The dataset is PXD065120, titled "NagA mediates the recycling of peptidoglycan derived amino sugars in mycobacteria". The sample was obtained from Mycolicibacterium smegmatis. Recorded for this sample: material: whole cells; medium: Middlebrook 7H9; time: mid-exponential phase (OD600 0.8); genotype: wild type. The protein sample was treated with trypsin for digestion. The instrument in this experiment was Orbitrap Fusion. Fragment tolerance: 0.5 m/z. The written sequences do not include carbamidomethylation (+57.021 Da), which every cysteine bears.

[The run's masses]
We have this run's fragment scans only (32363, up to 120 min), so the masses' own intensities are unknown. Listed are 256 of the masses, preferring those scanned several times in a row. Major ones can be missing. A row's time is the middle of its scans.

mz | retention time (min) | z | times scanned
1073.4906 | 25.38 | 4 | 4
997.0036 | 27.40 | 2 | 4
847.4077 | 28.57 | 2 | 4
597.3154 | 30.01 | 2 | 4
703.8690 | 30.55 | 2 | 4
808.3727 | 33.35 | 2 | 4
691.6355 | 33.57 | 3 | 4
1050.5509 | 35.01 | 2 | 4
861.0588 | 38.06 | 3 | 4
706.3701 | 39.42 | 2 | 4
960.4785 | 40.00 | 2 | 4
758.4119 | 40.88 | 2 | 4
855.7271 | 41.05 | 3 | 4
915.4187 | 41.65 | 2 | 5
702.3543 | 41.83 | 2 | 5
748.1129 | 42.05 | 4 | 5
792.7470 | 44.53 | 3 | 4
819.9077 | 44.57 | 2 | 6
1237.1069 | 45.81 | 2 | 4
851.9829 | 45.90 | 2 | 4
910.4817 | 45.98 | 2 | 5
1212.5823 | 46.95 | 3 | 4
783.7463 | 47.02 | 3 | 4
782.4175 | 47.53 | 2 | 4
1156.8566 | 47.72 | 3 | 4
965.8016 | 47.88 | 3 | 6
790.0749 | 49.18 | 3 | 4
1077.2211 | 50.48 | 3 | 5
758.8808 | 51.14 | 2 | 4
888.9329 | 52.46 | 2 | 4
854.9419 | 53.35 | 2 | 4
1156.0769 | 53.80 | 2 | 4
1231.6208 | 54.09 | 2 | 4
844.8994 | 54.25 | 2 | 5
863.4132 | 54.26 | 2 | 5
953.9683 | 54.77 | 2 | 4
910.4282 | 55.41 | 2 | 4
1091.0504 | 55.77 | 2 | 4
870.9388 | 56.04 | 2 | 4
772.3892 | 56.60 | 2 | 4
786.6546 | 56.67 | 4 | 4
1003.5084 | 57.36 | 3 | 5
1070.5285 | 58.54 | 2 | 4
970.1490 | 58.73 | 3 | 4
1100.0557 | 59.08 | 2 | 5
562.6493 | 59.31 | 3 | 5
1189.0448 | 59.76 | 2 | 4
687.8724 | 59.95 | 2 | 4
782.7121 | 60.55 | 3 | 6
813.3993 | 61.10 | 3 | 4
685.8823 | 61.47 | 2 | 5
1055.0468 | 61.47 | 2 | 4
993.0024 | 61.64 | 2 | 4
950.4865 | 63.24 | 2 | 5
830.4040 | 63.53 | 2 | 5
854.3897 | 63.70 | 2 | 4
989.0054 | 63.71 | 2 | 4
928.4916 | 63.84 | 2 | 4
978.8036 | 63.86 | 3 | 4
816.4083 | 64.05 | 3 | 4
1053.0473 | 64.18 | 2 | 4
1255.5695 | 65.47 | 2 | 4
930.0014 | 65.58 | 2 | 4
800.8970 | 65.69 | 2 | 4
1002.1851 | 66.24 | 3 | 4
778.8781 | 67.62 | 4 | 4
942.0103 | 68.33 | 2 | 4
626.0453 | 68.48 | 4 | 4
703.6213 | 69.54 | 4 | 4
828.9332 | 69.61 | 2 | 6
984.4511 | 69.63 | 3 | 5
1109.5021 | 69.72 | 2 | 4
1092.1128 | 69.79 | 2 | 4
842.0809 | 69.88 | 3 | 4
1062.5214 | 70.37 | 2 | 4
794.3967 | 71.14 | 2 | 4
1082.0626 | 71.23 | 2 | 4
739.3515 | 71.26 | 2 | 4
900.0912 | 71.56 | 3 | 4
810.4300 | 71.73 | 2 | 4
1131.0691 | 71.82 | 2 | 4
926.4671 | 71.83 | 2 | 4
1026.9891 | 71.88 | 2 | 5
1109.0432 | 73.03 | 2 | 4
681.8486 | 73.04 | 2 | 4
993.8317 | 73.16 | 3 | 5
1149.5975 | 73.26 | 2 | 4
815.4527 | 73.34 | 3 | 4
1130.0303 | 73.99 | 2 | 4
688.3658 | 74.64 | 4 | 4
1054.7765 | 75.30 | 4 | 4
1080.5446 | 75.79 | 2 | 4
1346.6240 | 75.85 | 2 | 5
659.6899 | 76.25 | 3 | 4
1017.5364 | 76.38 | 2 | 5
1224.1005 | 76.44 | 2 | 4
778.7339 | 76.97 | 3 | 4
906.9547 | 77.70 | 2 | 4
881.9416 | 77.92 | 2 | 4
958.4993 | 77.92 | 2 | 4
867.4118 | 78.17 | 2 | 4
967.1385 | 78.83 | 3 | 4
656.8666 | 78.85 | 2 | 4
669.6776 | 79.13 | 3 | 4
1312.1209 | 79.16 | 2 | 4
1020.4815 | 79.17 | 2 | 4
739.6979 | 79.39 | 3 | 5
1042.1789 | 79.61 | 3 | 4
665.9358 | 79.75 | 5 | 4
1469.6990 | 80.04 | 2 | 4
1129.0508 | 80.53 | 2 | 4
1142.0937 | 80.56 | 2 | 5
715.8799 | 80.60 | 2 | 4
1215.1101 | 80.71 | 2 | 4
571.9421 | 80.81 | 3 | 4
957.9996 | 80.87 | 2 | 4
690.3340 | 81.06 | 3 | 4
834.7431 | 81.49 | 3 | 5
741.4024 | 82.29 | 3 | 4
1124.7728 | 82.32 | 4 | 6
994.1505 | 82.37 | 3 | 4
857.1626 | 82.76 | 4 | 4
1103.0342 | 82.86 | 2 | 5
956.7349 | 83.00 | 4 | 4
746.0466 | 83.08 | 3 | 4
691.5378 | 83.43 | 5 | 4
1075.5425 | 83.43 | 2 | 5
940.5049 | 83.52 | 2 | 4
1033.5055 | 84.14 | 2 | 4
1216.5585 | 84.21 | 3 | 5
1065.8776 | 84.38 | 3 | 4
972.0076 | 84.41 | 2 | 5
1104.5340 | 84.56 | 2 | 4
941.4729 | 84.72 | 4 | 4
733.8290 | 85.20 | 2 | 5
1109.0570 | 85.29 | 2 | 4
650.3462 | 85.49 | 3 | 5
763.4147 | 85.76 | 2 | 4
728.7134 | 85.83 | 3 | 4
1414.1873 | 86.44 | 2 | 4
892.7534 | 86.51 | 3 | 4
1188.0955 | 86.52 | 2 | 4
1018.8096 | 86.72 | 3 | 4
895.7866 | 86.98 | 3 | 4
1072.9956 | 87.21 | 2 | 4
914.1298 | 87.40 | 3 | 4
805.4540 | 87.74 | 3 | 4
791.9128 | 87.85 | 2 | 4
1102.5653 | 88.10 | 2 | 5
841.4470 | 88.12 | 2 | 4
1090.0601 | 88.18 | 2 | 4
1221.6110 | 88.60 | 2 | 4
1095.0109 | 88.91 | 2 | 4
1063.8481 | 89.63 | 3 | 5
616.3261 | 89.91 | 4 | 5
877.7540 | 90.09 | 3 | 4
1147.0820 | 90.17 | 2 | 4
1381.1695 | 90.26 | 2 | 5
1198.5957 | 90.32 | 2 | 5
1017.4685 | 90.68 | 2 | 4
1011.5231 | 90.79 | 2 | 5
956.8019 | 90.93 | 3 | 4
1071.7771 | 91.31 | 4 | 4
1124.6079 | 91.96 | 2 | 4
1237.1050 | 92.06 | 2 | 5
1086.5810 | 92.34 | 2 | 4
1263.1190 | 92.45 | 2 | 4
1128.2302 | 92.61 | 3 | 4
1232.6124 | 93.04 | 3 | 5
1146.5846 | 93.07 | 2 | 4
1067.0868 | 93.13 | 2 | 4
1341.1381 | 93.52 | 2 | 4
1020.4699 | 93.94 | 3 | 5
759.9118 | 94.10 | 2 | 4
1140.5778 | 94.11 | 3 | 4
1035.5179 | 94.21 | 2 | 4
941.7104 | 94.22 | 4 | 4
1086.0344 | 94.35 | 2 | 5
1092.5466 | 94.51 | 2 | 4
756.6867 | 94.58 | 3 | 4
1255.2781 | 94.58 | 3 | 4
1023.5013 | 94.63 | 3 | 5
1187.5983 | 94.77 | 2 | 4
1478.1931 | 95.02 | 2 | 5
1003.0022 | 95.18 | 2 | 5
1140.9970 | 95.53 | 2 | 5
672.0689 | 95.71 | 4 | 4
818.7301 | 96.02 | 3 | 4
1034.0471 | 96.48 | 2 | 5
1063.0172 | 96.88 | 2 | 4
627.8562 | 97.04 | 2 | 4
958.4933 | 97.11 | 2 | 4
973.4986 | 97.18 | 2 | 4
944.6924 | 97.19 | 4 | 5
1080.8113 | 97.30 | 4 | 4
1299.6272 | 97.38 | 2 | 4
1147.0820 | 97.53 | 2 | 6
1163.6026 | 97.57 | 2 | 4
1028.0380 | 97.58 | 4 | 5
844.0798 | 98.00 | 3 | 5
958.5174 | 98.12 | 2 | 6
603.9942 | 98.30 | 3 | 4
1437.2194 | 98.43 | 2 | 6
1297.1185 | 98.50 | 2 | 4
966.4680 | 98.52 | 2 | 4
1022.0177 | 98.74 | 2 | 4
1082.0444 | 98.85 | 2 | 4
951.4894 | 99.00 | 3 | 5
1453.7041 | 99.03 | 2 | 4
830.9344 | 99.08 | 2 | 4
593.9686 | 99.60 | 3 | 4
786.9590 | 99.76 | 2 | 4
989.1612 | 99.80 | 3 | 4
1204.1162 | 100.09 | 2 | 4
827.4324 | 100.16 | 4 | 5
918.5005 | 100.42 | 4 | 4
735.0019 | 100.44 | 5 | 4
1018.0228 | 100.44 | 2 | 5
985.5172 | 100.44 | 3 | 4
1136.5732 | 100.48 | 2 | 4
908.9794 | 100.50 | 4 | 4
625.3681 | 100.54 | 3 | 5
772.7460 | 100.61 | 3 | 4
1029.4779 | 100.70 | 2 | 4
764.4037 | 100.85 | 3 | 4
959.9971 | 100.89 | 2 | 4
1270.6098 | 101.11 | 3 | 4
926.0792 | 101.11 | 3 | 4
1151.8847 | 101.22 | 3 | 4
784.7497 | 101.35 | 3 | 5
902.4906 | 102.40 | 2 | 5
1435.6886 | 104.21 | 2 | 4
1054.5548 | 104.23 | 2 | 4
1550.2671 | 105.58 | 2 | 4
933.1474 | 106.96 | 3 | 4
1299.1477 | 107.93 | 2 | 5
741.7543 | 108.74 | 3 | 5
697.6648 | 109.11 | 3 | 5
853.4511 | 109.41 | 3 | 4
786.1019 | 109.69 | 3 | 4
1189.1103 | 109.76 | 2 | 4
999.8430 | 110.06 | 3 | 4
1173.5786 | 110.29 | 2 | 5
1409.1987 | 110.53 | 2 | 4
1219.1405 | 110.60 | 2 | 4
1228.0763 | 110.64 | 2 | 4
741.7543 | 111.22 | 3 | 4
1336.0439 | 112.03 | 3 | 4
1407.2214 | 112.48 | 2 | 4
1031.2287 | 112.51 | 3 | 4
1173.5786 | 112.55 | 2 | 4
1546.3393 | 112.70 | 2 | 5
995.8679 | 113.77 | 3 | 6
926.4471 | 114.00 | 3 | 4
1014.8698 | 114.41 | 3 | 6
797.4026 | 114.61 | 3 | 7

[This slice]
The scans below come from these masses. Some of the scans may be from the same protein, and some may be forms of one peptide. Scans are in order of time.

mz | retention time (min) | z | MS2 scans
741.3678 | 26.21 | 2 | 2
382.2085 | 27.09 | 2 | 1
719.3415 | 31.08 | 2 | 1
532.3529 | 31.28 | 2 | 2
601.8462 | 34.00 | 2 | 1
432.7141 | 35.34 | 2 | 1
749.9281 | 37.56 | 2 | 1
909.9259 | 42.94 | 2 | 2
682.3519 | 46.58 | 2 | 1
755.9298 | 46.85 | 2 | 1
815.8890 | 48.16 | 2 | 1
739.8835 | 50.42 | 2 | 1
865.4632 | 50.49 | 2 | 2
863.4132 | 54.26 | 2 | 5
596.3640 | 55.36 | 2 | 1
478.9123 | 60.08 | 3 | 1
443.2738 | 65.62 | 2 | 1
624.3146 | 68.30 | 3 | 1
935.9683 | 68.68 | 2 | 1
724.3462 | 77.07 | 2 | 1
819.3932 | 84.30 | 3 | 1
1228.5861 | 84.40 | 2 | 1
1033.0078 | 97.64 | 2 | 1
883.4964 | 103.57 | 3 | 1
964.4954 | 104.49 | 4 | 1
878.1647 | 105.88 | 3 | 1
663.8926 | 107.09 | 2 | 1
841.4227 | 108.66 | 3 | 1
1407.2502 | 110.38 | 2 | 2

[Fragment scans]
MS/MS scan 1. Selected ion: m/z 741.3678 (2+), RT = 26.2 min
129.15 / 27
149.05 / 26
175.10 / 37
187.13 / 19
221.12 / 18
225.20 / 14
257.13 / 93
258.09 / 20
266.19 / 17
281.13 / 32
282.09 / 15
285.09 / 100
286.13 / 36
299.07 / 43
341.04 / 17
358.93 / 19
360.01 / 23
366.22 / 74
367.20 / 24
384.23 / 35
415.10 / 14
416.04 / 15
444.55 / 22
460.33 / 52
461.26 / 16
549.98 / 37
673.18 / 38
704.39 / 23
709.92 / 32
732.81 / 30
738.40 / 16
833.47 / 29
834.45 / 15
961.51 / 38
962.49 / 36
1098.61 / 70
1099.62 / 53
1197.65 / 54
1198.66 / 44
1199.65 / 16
Top candidate: HFVHKEEDVWR
Estimated probability: 99%
Competing matches: none
Protein: Uncharacterized protein (MSMEI_1229, I7F7Z3)
Assigned peaks:
- y1, 175.10
- a2, 257.13
- b2, 285.09
- b3-H2O, 366.22
- b3-H2O M+1, 367.20
- b3, 384.23
- y3, 460.33
- y3 M+1, 461.26
- y8++, 549.98
- y10++, 673.18
- y5, 704.39
- y6, 833.47
- y6 M+1, 834.45
- y7, 961.51
- y8, 1098.61
- y8 M+1, 1099.62
- y9, 1197.65
- y9 M+1, 1198.66

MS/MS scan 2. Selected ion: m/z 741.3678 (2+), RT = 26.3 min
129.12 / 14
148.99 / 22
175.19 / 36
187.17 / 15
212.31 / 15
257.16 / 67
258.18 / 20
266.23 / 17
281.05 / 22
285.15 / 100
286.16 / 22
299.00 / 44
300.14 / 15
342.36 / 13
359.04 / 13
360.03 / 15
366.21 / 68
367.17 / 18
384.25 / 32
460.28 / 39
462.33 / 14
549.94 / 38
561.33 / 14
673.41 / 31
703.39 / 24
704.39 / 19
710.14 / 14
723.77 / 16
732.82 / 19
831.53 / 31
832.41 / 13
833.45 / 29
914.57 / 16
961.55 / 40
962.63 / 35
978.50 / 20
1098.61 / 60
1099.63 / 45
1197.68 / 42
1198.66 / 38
Same precursor as scan 1 and at about the same time. The peaks in common include that scan's y1, y3, y5, y6, y7, y8, y8++ and y9.
Top candidate: HFVHKEEDVWR
Estimated probability: 99%
Competing matches: none
Protein: Uncharacterized protein (MSMEI_1229, I7F7Z3)
Assigned peaks:
- y1, 175.19
- a2, 257.16
- b2, 285.15
- b3-H2O, 366.21
- b3-H2O M+1, 367.17
- b3, 384.25
- y3, 460.28
- y8++, 549.94
- b9++, 561.33
- y5, 704.39
- y6, 833.45
- y7, 961.55
- y8, 1098.61
- y8 M+1, 1099.63
- y9, 1197.68
- y9 M+1, 1198.66

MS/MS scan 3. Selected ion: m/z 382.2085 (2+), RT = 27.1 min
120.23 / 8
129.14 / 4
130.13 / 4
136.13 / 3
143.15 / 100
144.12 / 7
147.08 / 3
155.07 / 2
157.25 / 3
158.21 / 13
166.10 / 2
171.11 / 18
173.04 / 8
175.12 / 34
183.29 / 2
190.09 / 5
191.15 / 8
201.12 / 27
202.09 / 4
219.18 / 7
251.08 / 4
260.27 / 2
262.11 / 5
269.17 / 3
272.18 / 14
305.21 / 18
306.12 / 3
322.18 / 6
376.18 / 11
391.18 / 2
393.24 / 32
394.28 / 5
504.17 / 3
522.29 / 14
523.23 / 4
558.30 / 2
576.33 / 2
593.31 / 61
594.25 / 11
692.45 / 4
Top candidate: AVAEAFR
Estimated probability: 99%
Competing matches: none
Protein: Aminotransferase class-III (MSMEG_5211, A0R2R8)
Assigned peaks:
- imm(F), 120.23
- a2, 143.15
- b2, 171.11
- y1, 175.12
- y2-NH3, 305.21
- y2, 322.18
- y3-NH3, 376.18
- y3, 393.24
- y3 M+1, 394.28
- y4-H2O, 504.17
- y4, 522.29
- y4 M+1, 523.23
- y5-NH3, 576.33
- y5, 593.31
- y5 M+1, 594.25
- y6, 692.45

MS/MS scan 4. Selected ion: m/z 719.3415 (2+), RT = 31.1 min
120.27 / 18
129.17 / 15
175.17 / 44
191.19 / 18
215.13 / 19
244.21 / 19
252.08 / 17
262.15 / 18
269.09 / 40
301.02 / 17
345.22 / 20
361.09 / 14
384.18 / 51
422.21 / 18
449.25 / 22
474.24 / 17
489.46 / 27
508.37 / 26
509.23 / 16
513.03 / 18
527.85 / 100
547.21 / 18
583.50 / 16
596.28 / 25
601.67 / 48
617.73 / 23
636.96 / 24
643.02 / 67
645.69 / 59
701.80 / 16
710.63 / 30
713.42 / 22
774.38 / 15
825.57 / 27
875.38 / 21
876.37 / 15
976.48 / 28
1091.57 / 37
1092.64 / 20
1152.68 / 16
Top candidate: FAQDTTEHFVSR
Estimated probability: 99%
Competing matches: none
Protein: L-carnitine dehydratase/bile acid-inducible protein F (MSMEI_1122, I7F7P9)
Assigned peaks:
- y1, 175.17
- a2, 191.19
- y2-H2O, 244.21
- y2, 262.15
- y4, 508.37
- y11-H2O++, 636.96
- y11++, 645.69
- parent-H2O++, 710.63
- y6, 774.38
- y7, 875.38
- y7 M+1, 876.37
- y8, 976.48
- y9, 1091.57
- y9 M+1, 1092.64

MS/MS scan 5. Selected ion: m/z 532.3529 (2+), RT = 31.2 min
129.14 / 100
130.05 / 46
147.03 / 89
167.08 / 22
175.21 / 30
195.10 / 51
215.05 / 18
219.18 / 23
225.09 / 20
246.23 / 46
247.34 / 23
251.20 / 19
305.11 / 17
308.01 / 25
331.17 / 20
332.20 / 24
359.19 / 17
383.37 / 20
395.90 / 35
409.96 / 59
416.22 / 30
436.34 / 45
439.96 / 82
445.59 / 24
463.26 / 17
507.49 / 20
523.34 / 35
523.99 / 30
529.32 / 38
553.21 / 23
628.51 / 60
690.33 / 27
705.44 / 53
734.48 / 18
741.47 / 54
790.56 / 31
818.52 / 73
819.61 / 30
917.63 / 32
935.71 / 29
Top candidate: KGHLVLGLVK
Estimated probability: 99%
Competing matches: none
Protein: Uncharacterized protein (MSMEI_1229, I7F7Z3)
Assigned peaks:
- y1-H2O, 129.14
- y1, 147.03
- y2, 246.23
- b3-H2O, 305.11
- y3, 359.19
- b8++, 409.96
- y4, 416.22
- b4, 436.34
- y8++, 439.96
- parent-H2O++, 523.34
- y5, 529.32
- y6, 628.51
- b7, 705.44
- y7, 741.47
- b8, 818.52
- b8 M+1, 819.61
- b9, 917.63
- y9, 935.71

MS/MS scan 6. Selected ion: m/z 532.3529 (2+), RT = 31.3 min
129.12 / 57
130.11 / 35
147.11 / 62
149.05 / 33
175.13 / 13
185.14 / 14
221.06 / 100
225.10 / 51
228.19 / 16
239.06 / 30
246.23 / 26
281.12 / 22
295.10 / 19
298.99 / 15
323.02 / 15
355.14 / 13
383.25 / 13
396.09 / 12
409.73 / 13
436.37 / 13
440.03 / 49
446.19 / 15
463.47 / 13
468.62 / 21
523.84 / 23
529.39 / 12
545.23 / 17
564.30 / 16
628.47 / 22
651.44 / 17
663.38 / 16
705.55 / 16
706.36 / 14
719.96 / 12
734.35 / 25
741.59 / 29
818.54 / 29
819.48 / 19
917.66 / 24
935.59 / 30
Same precursor as scan 5 and at about the same time. The peaks in common include that scan's b9, y1, y2, y5, y6, y7, y8++ and y9.
Top candidate: KGHLVLGLVK
Estimated probability: 99%
Competing matches: none
Protein: Uncharacterized protein (MSMEI_1229, I7F7Z3)
Assigned peaks:
- y1-H2O, 129.12
- y1, 147.11
- y2-H2O, 228.19
- y2, 246.23
- b4, 436.37
- y8++, 440.03
- y9++, 468.62
- y5, 529.39
- y6, 628.47
- b7, 705.55
- y7, 741.59
- b8, 818.54
- b8 M+1, 819.48
- b9, 917.66
- y9, 935.59

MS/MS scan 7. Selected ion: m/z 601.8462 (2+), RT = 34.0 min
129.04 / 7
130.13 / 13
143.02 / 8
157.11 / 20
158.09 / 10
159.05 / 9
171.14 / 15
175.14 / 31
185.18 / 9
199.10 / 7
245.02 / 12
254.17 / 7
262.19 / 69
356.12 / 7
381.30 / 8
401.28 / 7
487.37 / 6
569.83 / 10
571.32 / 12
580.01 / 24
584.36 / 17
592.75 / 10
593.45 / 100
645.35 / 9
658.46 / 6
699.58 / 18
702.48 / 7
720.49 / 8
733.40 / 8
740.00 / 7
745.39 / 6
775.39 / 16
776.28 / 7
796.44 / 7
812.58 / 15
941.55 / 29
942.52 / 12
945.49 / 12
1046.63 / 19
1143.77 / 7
Top candidate: RTAVTGLLESR
Estimated probability: 99%
Competing matches: none
Protein: Aminotransferase class-III (MSMEG_5211, A0R2R8)
Assigned peaks:
- a1, 129.04
- y1-H2O, 157.11
- y1, 175.14
- y2, 262.19
- y4-NH3, 487.37
- parent-H2O++, 592.75
- b7, 699.58
- y7, 775.39
- y7 M+1, 776.28
- b8, 812.58
- b9, 941.55
- b9 M+1, 942.52
- y9, 945.49
- y10, 1046.63

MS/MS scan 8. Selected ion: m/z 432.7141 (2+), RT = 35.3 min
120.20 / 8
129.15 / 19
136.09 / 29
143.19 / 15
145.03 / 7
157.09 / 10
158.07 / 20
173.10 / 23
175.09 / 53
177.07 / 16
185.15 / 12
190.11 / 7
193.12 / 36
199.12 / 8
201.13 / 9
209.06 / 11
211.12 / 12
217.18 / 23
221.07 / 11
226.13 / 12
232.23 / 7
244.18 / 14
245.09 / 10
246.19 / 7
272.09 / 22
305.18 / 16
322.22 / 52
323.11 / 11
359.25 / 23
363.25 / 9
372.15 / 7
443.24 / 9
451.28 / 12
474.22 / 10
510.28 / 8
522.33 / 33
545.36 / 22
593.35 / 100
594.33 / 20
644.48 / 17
Top candidate: DGVAAEFR
Estimated probability: 99%
Competing matches: none
Protein: Uncharacterized protein (MSMEI_1229, I7F7Z3)
Assigned peaks:
- imm(F), 120.20
- a2, 145.03
- y1-H2O, 157.09
- b2, 173.10
- y1, 175.09
- a3, 244.18
- b3, 272.09
- y2-NH3, 305.18
- y2, 322.22
- y3, 451.28
- y4, 522.33
- y5, 593.35
- y5 M+1, 594.33

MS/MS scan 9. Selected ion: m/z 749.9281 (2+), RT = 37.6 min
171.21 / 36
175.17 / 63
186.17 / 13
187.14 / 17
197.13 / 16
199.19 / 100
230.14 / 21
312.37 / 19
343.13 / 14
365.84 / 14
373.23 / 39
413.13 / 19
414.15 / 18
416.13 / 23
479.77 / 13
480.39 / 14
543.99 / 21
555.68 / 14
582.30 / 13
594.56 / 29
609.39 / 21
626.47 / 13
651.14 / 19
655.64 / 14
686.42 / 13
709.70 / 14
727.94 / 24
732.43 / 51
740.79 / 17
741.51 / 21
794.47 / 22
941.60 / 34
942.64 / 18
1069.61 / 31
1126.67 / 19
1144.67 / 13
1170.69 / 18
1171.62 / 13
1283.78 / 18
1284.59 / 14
Top candidate: VVLTQFGQPRPTR
Estimated probability: 99%
Competing matches: none
Protein: Aminotransferase class-III (MSMEG_5211, A0R2R8)
Assigned peaks:
- a2, 171.21
- y1, 175.17
- b2, 199.19
- b3, 312.37
- y3, 373.23
- y8++, 479.77
- y9++, 543.99
- y10++, 594.56
- y5-NH3, 609.39
- y5, 626.47
- y11++, 651.14
- parent-H2O++, 740.79
- y7-NH3, 794.47
- y9-NH3, 1069.61
- b10, 1126.67
- y10-NH3, 1170.69
- y10-NH3 M+1, 1171.62
- y11-NH3, 1283.78
- y11-NH3 M+1, 1284.59

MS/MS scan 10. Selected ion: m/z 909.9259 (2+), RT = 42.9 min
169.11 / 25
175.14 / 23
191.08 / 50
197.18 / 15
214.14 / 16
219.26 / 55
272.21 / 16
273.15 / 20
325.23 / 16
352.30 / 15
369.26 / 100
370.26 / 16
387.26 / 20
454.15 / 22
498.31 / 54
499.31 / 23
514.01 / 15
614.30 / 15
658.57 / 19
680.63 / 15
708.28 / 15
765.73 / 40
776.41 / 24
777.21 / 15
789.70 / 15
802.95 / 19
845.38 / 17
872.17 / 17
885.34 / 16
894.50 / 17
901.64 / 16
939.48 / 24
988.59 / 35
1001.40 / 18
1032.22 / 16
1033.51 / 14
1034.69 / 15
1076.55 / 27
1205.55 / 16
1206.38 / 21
Top candidate: AFAPVQEHYYDEPPR
Estimated probability: 99%
Competing matches: none
Protein: Aminotransferase class-III (MSMEG_5211, A0R2R8)
Assigned peaks:
- y1, 175.14
- a2, 191.08
- b2, 219.26
- y2 or b3-H2O, 272.21
- b3-NH3, 273.15
- y3-NH3, 352.30
- y3, 369.26
- y3 M+1, 370.26
- b4, 387.26
- y4, 498.31
- y4 M+1, 499.31
- b6, 614.30
- y12++, 765.73
- y6, 776.41
- y7, 939.48
- y8, 1076.55
- y9, 1205.55

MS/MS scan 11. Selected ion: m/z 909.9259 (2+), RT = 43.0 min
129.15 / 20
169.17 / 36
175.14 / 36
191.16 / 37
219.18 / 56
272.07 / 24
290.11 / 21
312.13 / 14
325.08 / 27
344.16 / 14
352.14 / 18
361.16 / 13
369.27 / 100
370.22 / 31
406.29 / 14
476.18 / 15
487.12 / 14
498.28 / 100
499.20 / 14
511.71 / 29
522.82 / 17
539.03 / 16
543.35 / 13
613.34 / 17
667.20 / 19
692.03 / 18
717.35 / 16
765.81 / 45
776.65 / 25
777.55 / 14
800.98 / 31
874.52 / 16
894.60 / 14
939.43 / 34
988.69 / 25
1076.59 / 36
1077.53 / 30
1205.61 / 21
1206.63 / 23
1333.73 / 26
Same precursor as scan 10 and at about the same time. Recurring here: scan 10's b2, y1, y3, y4, y7, y8, y9 and y12++.
Top candidate: AFAPVQEHYYDEPPR
Estimated probability: 99%
Competing matches: none
Protein: Aminotransferase class-III (MSMEG_5211, A0R2R8)
Assigned peaks:
- y1, 175.14
- a2, 191.16
- b2, 219.18
- b3-H2O or y2, 272.07
- b3, 290.11
- y3, 369.27
- y3 M+1, 370.22
- y4, 498.28
- y4 M+1, 499.20
- y8++, 539.03
- y5, 613.34
- y10++, 667.20
- y12++, 765.81
- y13++, 800.98
- y14++, 874.52
- y7, 939.43
- y8, 1076.59
- y8 M+1, 1077.53
- y9, 1205.61
- b10, 1206.63
- y10, 1333.73

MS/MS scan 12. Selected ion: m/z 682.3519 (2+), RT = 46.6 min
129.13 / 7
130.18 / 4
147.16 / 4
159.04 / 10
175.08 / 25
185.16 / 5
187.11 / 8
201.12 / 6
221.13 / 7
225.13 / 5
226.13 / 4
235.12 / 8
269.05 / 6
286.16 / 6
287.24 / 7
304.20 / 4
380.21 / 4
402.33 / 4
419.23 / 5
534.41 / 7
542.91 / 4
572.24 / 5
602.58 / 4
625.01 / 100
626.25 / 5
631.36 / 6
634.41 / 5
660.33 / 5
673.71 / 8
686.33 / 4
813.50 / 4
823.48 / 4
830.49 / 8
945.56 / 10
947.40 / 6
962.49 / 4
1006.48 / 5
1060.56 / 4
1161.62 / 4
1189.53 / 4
Top candidate: DFRDQATLIER
Estimated probability: 99%
Competing matches: none
Protein: Uncharacterized protein (MSMEI_1229, I7F7Z3)
Assigned peaks:
- y1, 175.08
- a2, 235.12
- y2-H2O, 286.16
- y2-NH3, 287.24
- y2, 304.20
- b3-NH3, 402.33
- b3, 419.23
- y10++, 625.01
- y5, 631.36
- y7-NH3, 813.50
- y7, 830.49
- y8, 945.56
- b8, 947.40
- b9, 1060.56
- a10, 1161.62
- b10, 1189.53

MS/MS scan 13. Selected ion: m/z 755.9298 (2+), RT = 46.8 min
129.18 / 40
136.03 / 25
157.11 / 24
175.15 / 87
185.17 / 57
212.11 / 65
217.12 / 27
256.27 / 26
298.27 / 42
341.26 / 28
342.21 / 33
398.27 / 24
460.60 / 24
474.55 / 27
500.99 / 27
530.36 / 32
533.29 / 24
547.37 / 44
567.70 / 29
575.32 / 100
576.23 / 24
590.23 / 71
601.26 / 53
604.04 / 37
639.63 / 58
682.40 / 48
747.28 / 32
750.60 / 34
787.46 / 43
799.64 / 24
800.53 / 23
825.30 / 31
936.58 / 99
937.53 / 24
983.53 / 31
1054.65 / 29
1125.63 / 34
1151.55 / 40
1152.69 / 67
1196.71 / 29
Top candidate: LAIAAAGRPDVVAMR
Estimated probability: 99%
Competing matches: none
Protein: Aminotransferase class-III (MSMEG_5211, A0R2R8)
Assigned peaks:
- y1-H2O or a2, 157.11
- y1, 175.15
- b2, 185.17
- b3, 298.27
- a4, 341.26
- y9++, 500.99
- y5, 575.32
- y5 M+1, 576.23
- parent-H2O++, 747.28
- y7, 787.46
- b10, 936.58
- b10 M+1, 937.53
- y10-NH3, 1054.65
- y12-NH3, 1196.71

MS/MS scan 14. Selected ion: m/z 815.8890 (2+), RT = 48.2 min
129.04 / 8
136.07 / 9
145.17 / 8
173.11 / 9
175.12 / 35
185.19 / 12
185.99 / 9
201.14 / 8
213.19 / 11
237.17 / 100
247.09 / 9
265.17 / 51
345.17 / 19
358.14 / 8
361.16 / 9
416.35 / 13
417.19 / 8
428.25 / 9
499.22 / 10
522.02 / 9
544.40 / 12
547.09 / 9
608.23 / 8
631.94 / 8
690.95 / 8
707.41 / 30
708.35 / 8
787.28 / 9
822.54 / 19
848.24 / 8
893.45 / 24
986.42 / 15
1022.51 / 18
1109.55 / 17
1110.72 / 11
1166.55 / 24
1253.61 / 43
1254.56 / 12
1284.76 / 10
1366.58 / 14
Top candidate: TYLSGSEADYQAAVR
Estimated probability: 99%
Competing matches: none
Protein: Coa-transferase (Alpha subunit) (MSMEI_5841, I7GFY8)
Assigned peaks:
- imm(Y), 136.07
- y1, 175.12
- a2, 237.17
- b2-H2O, 247.09
- b2, 265.17
- y3, 345.17
- b3-NH3, 361.16
- y4, 416.35
- y5, 544.40
- y6, 707.41
- y6 M+1, 708.35
- y7, 822.54
- y8, 893.45
- y9, 1022.51
- y10, 1109.55
- y10 M+1, 1110.72
- y11, 1166.55
- y12, 1253.61
- y12 M+1, 1254.56
- y13, 1366.58

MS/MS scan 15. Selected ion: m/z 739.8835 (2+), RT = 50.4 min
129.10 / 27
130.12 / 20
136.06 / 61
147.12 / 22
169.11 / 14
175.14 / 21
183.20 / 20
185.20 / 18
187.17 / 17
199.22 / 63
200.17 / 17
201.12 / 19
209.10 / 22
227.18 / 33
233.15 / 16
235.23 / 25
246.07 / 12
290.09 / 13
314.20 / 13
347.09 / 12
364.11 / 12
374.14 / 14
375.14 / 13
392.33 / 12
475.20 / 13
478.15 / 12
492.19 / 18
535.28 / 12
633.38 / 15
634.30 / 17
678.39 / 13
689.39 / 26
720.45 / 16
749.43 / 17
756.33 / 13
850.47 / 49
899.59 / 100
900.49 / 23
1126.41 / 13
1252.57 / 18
Top candidate: STGNGYPLGAVVTSR
Estimated probability: 90%
Competing matches: none
Protein: Aminotransferase class-III (MSMEG_5211, A0R2R8)
Assigned peaks:
- imm(Y), 136.06
- y1, 175.14
- b3, 246.07
- y7, 689.39
- y9, 899.59

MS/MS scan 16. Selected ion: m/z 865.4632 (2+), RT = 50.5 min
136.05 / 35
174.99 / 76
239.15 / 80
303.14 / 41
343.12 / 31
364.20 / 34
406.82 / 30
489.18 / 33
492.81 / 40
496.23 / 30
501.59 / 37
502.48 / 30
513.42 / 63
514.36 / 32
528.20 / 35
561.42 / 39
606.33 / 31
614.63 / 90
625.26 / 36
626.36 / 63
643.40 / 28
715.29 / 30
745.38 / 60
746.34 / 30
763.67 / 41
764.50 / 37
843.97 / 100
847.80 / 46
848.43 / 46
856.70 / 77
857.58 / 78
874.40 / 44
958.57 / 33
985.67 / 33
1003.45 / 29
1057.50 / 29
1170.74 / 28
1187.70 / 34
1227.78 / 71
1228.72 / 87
Top candidate: VRDTLTAVEAISNAGGR
Estimated probability: 90%
Competing matches: none
Protein: Tryptophan synthase alpha chain (trpA, I7FLJ2)
Assigned peaks:
- y1, 174.99
- b2-NH3, 239.15
- a3, 343.12
- y6, 561.42
- y8, 745.38
- y8 M+1, 746.34
- parent-H2O++, 856.70
- y9, 874.40
- b9, 985.67

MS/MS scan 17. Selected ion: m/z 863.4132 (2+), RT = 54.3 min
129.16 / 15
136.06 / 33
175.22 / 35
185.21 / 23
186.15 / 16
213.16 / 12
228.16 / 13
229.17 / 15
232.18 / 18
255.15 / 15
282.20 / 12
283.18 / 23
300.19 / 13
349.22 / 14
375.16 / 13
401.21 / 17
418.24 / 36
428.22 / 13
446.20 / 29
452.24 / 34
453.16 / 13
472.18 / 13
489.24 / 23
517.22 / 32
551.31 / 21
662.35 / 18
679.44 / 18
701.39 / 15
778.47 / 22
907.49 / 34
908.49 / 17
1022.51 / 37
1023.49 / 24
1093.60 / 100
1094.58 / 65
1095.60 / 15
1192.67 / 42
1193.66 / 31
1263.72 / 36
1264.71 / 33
Top candidate: ANGGYAVADEVQVGYGR
Estimated probability: 99%
Competing matches: none
Protein: Aminotransferase class-III (MSMEG_5211, A0R2R8)
Assigned peaks:
- imm(Y), 136.06
- y1, 175.22
- b2, 186.15
- y2, 232.18
- b4-H2O, 282.20
- b4-NH3, 283.18
- b4, 300.19
- b5-NH3, 446.20
- y4, 452.24
- y4 M+1, 453.16
- b6-NH3, 517.22
- y5, 551.31
- y6-NH3, 662.35
- y6, 679.44
- y7, 778.47
- y8, 907.49
- y8 M+1, 908.49
- y9, 1022.51
- y9 M+1, 1023.49
- y10, 1093.60
- y10 M+1, 1094.58
- y11, 1192.67
- y11 M+1, 1193.66
- y12, 1263.72
- y12 M+1, 1264.71

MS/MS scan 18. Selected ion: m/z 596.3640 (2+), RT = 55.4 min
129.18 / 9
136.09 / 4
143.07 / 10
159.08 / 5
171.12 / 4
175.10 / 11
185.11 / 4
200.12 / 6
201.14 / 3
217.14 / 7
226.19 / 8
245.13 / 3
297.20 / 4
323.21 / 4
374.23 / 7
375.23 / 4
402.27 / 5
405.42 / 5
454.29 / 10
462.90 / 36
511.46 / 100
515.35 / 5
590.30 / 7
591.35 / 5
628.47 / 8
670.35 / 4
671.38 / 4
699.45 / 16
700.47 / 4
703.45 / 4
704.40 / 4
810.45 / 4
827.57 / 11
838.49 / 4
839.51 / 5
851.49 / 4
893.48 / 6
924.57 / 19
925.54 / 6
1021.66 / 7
Top candidate: AVPPQALLINR
Estimated probability: 99%
Competing matches: none
Protein: Coa-transferase (Alpha subunit) (MSMEI_5841, I7GFY8)
Assigned peaks:
- a2, 143.07
- b2, 171.12
- y1, 175.10
- y3, 402.27
- y8++, 462.90
- y9++, 511.46
- y4, 515.35
- y5, 628.47
- y6, 699.45
- y6 M+1, 700.47
- y7-NH3, 810.45
- y7, 827.57
- y8, 924.57
- y8 M+1, 925.54
- y9, 1021.66

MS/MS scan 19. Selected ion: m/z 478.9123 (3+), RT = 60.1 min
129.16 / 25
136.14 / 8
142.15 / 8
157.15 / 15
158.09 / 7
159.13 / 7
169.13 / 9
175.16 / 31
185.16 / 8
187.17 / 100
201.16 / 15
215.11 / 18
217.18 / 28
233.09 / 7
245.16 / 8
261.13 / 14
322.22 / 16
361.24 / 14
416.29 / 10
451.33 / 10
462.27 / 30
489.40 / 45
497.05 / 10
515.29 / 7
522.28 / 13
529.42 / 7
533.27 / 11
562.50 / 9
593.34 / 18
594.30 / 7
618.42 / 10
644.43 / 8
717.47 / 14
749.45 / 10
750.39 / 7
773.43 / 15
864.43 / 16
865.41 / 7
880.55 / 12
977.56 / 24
Compared with scan 8, the neutral mass is about 570.30 Da heavier. Shared peaks include that scan's y1, y2, y3, y4 and y5.
Top candidate: DVDLKDGVAAEFR
Estimated probability: 99%
Competing matches: none
Protein: Uncharacterized protein (MSMEI_1229, I7F7Z3)
Assigned peaks:
- y1-H2O, 157.15
- y1, 175.16
- a2, 187.17
- b2, 215.11
- y2, 322.22
- y3, 451.33
- y9++, 497.05
- y4, 522.28
- y5, 593.34
- y5 M+1, 594.30
- y7, 749.45
- y8, 864.43
- y8 M+1, 865.41

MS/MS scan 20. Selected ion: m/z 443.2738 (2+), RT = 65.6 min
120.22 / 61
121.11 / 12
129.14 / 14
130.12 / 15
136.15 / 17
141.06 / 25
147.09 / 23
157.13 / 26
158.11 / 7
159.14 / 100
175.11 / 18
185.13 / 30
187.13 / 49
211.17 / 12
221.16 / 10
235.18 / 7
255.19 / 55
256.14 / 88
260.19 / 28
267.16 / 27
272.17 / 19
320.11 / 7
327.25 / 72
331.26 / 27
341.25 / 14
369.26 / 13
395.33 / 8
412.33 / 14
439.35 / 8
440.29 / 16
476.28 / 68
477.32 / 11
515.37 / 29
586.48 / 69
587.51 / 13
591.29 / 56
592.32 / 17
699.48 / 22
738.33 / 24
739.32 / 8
Top candidate: DALAALAIK
Estimated probability: 99%
Competing matches: none
Protein: Uncharacterized protein (MSMEI_1229, I7F7Z3)
Assigned peaks:
- y1-H2O, 129.14
- y1-NH3, 130.12
- y1, 147.09
- a2, 159.14
- b2, 187.13
- y2, 260.19
- a3, 272.17
- y3, 331.26
- y5, 515.37
- y6, 586.48
- y6 M+1, 587.51
- y7, 699.48

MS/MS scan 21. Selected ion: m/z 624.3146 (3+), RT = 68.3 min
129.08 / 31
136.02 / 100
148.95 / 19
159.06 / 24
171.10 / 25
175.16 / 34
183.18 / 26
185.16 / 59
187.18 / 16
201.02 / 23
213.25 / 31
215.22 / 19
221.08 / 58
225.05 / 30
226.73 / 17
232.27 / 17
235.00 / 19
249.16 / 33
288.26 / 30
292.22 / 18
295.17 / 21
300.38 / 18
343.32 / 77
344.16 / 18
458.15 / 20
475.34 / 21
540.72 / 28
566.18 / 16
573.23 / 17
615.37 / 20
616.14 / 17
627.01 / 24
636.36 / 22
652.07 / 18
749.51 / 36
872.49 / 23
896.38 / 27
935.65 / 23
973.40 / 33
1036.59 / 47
Top candidate: YGAEVVATLASHVDDPAR
Estimated probability: 99%
Competing matches: none
Protein: Aminotransferase class-III (MSMEG_5211, A0R2R8)
Assigned peaks:
- imm(Y), 136.02
- y1, 175.16
- b2, 221.08
- b3, 292.22
- y3, 343.32
- y4, 458.15
- y9-H2O++, 475.34
- y10++, 540.72
- y5, 573.23
- y12++, 627.01
- y8, 896.38

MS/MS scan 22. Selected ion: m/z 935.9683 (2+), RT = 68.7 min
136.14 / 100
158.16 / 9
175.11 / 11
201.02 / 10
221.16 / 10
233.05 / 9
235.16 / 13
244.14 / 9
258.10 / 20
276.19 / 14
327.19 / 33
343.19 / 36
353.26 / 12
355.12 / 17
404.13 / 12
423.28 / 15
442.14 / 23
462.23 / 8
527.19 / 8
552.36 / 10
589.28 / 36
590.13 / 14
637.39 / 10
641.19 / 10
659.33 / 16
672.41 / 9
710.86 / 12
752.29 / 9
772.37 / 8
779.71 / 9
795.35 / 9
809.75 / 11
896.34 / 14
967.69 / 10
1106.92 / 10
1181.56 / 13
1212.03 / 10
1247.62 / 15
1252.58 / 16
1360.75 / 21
The same neutral mass as scan 21, at another charge and at about the same time. Recurring here: scan 21's b2, y1, y3 and y8.
Top candidate: YGAEVVATLASHVDDPAR
Estimated probability: 99%
Competing matches: none
Protein: Aminotransferase class-III (MSMEG_5211, A0R2R8)
Assigned peaks:
- y1-NH3, 158.16
- y1, 175.11
- b2, 221.16
- y3, 343.19
- y6 or b7-H2O, 672.41
- y8, 896.34
- y9, 967.69
- y11, 1181.56
- y12, 1252.58

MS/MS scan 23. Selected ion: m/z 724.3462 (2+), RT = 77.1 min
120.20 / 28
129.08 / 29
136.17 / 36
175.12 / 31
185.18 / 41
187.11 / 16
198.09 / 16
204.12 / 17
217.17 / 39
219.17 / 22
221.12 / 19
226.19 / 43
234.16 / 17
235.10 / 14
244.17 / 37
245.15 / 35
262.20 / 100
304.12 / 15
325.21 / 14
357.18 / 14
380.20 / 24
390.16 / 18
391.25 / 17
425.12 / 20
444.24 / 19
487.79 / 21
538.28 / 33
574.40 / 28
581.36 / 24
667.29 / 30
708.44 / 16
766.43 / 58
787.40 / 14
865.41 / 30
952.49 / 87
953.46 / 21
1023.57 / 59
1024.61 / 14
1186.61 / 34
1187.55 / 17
Top candidate: FNYASVVEFSER
Estimated probability: 99%
Competing matches: none
Protein: Aminotransferase class-III (MSMEG_5211, A0R2R8)
Assigned peaks:
- imm(Y), 136.17
- y1, 175.12
- a2, 234.16
- b2-H2O, 244.17
- b2, 262.20
- y2, 304.12
- y3, 391.25
- b3, 425.12
- y4, 538.28
- y5, 667.29
- y6, 766.43
- y7, 865.41
- y8, 952.49
- y8 M+1, 953.46
- y9, 1023.57
- y9 M+1, 1024.61
- y10, 1186.61
- y10 M+1, 1187.55

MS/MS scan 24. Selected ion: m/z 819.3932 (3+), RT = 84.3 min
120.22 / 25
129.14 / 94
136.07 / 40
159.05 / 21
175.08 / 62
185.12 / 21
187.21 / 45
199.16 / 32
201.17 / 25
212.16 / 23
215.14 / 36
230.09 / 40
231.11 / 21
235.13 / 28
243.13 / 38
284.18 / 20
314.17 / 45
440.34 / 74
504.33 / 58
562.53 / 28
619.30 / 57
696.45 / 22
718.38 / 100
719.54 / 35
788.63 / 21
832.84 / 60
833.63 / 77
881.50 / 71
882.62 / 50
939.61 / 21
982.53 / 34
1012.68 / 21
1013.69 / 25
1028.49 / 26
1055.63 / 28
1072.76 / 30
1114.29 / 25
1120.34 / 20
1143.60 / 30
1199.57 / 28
Top candidate: TKPPLCIDTESADFYVDTLDR
Estimated probability: 90%
Competing matches: none
Protein: Aminotransferase class-III (MSMEG_5211, A0R2R8)
Assigned peaks:
- imm(F), 120.22
- imm(Y), 136.07
- y1, 175.08
- b2-H2O, 212.16
- b2, 230.09
- y4, 504.33
- y5, 619.30
- y6, 718.38
- y6 M+1, 719.54
- b14++, 788.63
- y7, 881.50
- y7 M+1, 882.62
- y8, 1028.49
- y19++, 1114.29
- y9, 1143.60

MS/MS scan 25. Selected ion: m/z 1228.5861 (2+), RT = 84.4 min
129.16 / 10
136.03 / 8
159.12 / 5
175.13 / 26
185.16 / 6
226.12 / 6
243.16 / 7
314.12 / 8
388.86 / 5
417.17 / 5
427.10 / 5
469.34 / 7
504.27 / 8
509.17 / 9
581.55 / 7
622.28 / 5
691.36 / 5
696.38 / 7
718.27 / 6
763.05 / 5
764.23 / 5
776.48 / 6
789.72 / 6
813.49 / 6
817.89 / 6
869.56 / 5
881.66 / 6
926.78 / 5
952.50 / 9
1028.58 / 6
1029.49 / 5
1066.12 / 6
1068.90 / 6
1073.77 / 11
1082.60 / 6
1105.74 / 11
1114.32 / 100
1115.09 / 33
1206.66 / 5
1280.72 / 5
Same neutral mass as scan 24, in a different charge state and at about the same time. Recurring here: that scan's y1, y4, y6, y7, y8 and y19++.
Top candidate: TKPPLCIDTESADFYVDTLDR
Estimated probability: 90%
Competing matches: none
Protein: Aminotransferase class-III (MSMEG_5211, A0R2R8)
Assigned peaks:
- imm(Y), 136.03
- y1, 175.13
- y4, 504.27
- a5, 509.17
- y6, 718.27
- y7, 881.66
- y8, 1028.58
- y8 M+1, 1029.49
- y19++, 1114.32

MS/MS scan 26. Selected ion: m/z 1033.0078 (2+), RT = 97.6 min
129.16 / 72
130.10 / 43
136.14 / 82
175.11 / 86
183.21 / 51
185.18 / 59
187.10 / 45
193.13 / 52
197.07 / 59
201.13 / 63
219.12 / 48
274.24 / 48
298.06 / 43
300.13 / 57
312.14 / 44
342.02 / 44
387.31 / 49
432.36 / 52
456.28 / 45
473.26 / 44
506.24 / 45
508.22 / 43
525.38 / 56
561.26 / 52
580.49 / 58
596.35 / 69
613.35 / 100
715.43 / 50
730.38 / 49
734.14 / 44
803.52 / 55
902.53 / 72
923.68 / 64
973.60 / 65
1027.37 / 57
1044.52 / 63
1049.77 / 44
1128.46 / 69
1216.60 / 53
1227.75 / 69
Top candidate: ELGYSDEQVAALLDEGTVR
Estimated probability: 90%
Competing matches: none
Protein: L-carnitine dehydratase/bile acid-inducible protein F (MSMEI_1122, I7F7P9)
Assigned peaks:
- imm(Y), 136.14
- y1, 175.11
- y2, 274.24
- b3, 300.13
- y4, 432.36
- y5, 561.26
- y8, 902.53
- y9, 973.60
- y10, 1044.52

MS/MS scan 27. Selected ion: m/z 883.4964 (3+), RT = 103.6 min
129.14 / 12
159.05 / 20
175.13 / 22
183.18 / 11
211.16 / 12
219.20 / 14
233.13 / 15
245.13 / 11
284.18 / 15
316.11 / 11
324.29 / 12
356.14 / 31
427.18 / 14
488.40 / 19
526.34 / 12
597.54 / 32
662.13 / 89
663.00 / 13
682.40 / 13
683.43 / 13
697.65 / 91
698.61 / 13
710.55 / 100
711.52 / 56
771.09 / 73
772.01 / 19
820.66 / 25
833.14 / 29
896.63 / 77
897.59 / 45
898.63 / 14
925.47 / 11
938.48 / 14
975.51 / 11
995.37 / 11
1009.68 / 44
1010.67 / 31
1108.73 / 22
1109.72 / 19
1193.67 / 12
Top candidate: AFHAVRPLSVDEAM(ox)VLWPLLVLR
Estimated probability: 99%
Competing matches: none
Protein: Aminotransferase class-III (MSMEG_5211, A0R2R8)
Assigned peaks:
- imm(W), 159.05
- y1, 175.13
- b2, 219.20
- b3, 356.14
- b4, 427.18
- b5, 526.34
- b11++, 597.54
- b12++, 662.13
- b6, 682.40
- b13++, 697.65
- y6, 710.55
- y6 M+1, 711.52
- b14++, 771.09
- b15++, 820.66
- y7, 896.63
- y7 M+1, 897.59
- y8, 1009.68
- y8 M+1, 1010.67
- y9, 1108.73
- y9 M+1, 1109.72
- b11, 1193.67

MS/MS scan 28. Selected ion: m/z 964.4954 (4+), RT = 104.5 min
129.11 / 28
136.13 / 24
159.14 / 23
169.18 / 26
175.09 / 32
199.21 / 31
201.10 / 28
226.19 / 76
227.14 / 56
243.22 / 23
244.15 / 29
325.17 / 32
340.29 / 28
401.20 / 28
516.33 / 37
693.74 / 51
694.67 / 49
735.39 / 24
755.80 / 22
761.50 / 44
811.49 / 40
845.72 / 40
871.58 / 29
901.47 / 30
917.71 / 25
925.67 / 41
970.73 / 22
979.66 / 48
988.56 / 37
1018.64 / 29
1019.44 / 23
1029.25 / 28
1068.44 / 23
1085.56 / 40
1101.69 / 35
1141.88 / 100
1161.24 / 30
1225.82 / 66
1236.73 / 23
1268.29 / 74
Top candidate: STVGFNFLAEPELPAPQVSEAQAEQILATHYGLQAK
Estimated probability: 90%
Competing matches: none
Protein: Aminotransferase class-III (MSMEG_5211, A0R2R8)
Assigned peaks:
- y1-H2O, 129.11
- imm(Y), 136.13
- y2-NH3, 201.10
- y6++, 340.29
- y5, 516.33
- b7-H2O, 735.39
- y21+++, 761.50
- y16++, 871.58
- y8, 917.71
- y18-H2O++ or y9-H2O, 970.73
- y18++, 979.66
- y9, 988.56
- y19++, 1029.25
- y10, 1101.69
- y21++, 1141.88
- y23++, 1225.82

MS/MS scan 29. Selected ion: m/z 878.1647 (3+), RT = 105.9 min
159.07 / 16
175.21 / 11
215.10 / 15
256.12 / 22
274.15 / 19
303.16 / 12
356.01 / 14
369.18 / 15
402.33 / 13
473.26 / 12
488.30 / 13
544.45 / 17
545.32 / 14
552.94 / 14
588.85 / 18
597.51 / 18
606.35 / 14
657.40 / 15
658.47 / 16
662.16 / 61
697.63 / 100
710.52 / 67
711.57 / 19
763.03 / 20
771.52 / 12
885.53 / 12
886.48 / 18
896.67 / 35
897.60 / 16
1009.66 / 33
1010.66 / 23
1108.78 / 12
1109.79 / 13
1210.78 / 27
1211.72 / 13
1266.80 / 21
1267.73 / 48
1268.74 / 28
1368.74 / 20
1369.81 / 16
Against scan 27, this peptide measures about 16.00 Da lighter. The peaks in common include that scan's b11++, b12++, b13++, y1, y6, y7, y8 and y9. Shifted by that mass, divided by the ion's charge: scan 27's b14++ to 763.03.
Top candidate: AFHAVRPLSVDEAMVLWPLLVLR
Estimated probability: 90%
Competing matches: none
Protein: Aminotransferase class-III (MSMEG_5211, A0R2R8)
Assigned peaks:
- imm(W), 159.07
- y1, 175.21
- y6++ or b3, 356.01
- y3-H2O, 369.18
- b11++, 597.51
- b12++, 662.16
- b13++, 697.63
- y6, 710.52
- y6 M+1, 711.57
- b14++, 763.03
- y7, 896.67
- y7 M+1, 897.60
- y8, 1009.66
- y9, 1108.78

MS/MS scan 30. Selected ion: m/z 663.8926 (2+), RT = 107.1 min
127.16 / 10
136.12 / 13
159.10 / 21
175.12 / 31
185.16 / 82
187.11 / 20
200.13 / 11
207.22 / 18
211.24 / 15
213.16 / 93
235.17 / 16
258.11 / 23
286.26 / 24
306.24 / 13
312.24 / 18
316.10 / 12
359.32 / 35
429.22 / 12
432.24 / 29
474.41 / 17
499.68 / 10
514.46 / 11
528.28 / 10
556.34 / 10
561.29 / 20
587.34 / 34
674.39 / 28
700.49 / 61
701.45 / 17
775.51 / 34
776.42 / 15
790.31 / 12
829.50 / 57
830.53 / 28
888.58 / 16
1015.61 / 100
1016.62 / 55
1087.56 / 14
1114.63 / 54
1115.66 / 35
Top candidate: IVVWELIDALR
Estimated probability: 99%
Competing matches: none
Protein: ABC transporter ATP-binding protein (MSMEI_3040, I7GAI5)
Assigned peaks:
- imm(W), 159.10
- y1, 175.12
- a2, 185.16
- b2, 213.16
- b3, 312.24
- y3, 359.32
- y4, 474.41
- y5, 587.34
- y6, 700.49
- y6 M+1, 701.45
- y7, 829.50
- y7 M+1, 830.53
- y8, 1015.61
- y8 M+1, 1016.62
- y9, 1114.63
- y9 M+1, 1115.66

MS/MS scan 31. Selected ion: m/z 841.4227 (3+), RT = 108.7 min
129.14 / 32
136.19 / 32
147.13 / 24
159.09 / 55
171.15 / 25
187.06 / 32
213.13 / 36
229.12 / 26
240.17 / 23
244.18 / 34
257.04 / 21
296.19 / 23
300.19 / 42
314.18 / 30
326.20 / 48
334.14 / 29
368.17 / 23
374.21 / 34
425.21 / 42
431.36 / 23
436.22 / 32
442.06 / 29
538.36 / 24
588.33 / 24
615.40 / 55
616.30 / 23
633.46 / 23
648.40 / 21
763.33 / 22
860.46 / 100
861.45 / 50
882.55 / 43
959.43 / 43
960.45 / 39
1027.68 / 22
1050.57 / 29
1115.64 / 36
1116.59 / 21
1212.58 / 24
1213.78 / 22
Top candidate: LGEWFWGFQQQGVVPDIVSMAK
Estimated probability: 90%
Competing matches: none
Protein: Aminotransferase class-III (MSMEG_5211, A0R2R8)
Assigned peaks:
- y1-H2O, 129.14
- y1, 147.13
- imm(W), 159.09
- b2, 171.15
- b3, 300.19
- y4, 436.22
- b5, 633.46
- y6, 648.40
- y7, 763.33
- y8, 860.46
- y8 M+1, 861.45
- y9, 959.43
- y11, 1115.64
- y11 M+1, 1116.59

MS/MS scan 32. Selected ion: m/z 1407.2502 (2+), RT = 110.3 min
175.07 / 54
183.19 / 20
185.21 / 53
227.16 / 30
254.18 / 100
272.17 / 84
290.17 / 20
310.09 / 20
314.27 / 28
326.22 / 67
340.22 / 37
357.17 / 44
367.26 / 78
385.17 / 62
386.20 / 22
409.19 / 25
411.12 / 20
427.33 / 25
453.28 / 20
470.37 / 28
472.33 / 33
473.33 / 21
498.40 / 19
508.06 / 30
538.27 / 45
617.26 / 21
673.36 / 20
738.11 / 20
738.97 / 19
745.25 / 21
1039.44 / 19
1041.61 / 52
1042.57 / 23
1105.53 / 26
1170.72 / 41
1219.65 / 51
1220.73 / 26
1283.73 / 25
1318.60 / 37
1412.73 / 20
Top candidate: LASLLPDPLDTVFLVNSGSEASDLALR
Estimated probability: 90%
Competing matches: none
Protein: Aminotransferase class-III (MSMEG_5211, A0R2R8)
Assigned peaks:
- y1, 175.07
- b2, 185.21
- b3-H2O, 254.18
- b3, 272.17
- b4-H2O, 367.26
- b4, 385.17
- b4 M+1, 386.20
- a5, 470.37
- y4, 472.33
- b5, 498.40
- y7, 745.25
- y11, 1105.53
- y12, 1219.65
- y12 M+1, 1220.73
- y13, 1318.60

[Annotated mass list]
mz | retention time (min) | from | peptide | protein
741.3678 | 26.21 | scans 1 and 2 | HFVHKEEDVWR | Uncharacterized protein (I7F7Z3)
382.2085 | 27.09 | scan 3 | AVAEAFR | Aminotransferase class-III (A0R2R8)
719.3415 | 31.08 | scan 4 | FAQDTTEHFVSR | L-carnitine dehydratase/bile acid-inducible protein F (I7F7P9)
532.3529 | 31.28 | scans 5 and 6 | KGHLVLGLVK | Uncharacterized protein (I7F7Z3)
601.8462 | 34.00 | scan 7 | RTAVTGLLESR | Aminotransferase class-III (A0R2R8)
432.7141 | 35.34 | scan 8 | DGVAAEFR | Uncharacterized protein (I7F7Z3)
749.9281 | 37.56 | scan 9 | VVLTQFGQPRPTR | Aminotransferase class-III (A0R2R8)
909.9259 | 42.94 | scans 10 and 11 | AFAPVQEHYYDEPPR | Aminotransferase class-III (A0R2R8)
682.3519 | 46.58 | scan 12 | DFRDQATLIER | Uncharacterized protein (I7F7Z3)
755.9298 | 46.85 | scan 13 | LAIAAAGRPDVVAMR | Aminotransferase class-III (A0R2R8)
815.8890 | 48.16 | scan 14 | TYLSGSEADYQAAVR | Coa-transferase (Alpha subunit) (I7GFY8)
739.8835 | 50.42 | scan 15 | STGNGYPLGAVVTSR | Aminotransferase class-III (A0R2R8)
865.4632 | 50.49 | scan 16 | VRDTLTAVEAISNAGGR | trpA
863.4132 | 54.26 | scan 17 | ANGGYAVADEVQVGYGR | Aminotransferase class-III (A0R2R8)
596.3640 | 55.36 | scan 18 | AVPPQALLINR | Coa-transferase (Alpha subunit) (I7GFY8)
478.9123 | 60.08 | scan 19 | DVDLKDGVAAEFR | Uncharacterized protein (I7F7Z3)
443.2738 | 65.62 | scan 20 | DALAALAIK | Uncharacterized protein (I7F7Z3)
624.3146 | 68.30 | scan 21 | YGAEVVATLASHVDDPAR | Aminotransferase class-III (A0R2R8)
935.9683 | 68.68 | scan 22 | YGAEVVATLASHVDDPAR | Aminotransferase class-III (A0R2R8)
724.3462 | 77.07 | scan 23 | FNYASVVEFSER | Aminotransferase class-III (A0R2R8)
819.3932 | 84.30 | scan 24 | TKPPLCIDTESADFYVDTLDR | Aminotransferase class-III (A0R2R8)
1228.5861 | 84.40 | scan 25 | TKPPLCIDTESADFYVDTLDR | Aminotransferase class-III (A0R2R8)
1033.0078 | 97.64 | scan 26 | ELGYSDEQVAALLDEGTVR | L-carnitine dehydratase/bile acid-inducible protein F (I7F7P9)
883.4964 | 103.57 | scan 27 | AFHAVRPLSVDEAM(ox)VLWPLLVLR | Aminotransferase class-III (A0R2R8)
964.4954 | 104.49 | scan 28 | STVGFNFLAEPELPAPQVSEAQAEQILATHYGLQAK | Aminotransferase class-III (A0R2R8)
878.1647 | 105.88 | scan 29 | AFHAVRPLSVDEAMVLWPLLVLR | Aminotransferase class-III (A0R2R8)
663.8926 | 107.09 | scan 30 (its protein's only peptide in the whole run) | IVVWELIDALR | ABC transporter ATP-binding protein (I7GAI5) (rests on one peptide)
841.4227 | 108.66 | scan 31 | LGEWFWGFQQQGVVPDIVSMAK | Aminotransferase class-III (A0R2R8)
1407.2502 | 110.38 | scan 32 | LASLLPDPLDTVFLVNSGSEASDLALR | Aminotransferase class-III (A0R2R8)

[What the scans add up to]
- Scans 1, 2, 5, 6, 8, 12, 19 and 20: 6 peptides of Uncharacterized protein (MSMEI_1229, I7F7Z3). These scans cover residues 131-140, 172-182, 249-259, 265-277 and 482-490 of its 512 residues.
- Scans 3, 7, 9, 10, 11, 13, 15, 17, 21, 22, 23, 24, 25, 27, 28, 29, 31 and 32: 14 peptides of Aminotransferase class-III (MSMEG_5211, A0R2R8). These scans cover residues 6-41, 108-118, 178-195, 285-307, 423-435, 562-576, 627-680, 781-841 and 951-971 of its 977 residues.
- Scans 4 and 26: 2 peptides of L-carnitine dehydratase/bile acid-inducible protein F (MSMEI_1122, I7F7P9). These scans cover residues 291-302 and 375-393 of its 393 residues.
- Scans 14 and 18: 2 peptides of Coa-transferase (Alpha subunit) (MSMEI_5841, I7GFY8). These scans cover residues 213-223 and 271-285 of its 295 residues.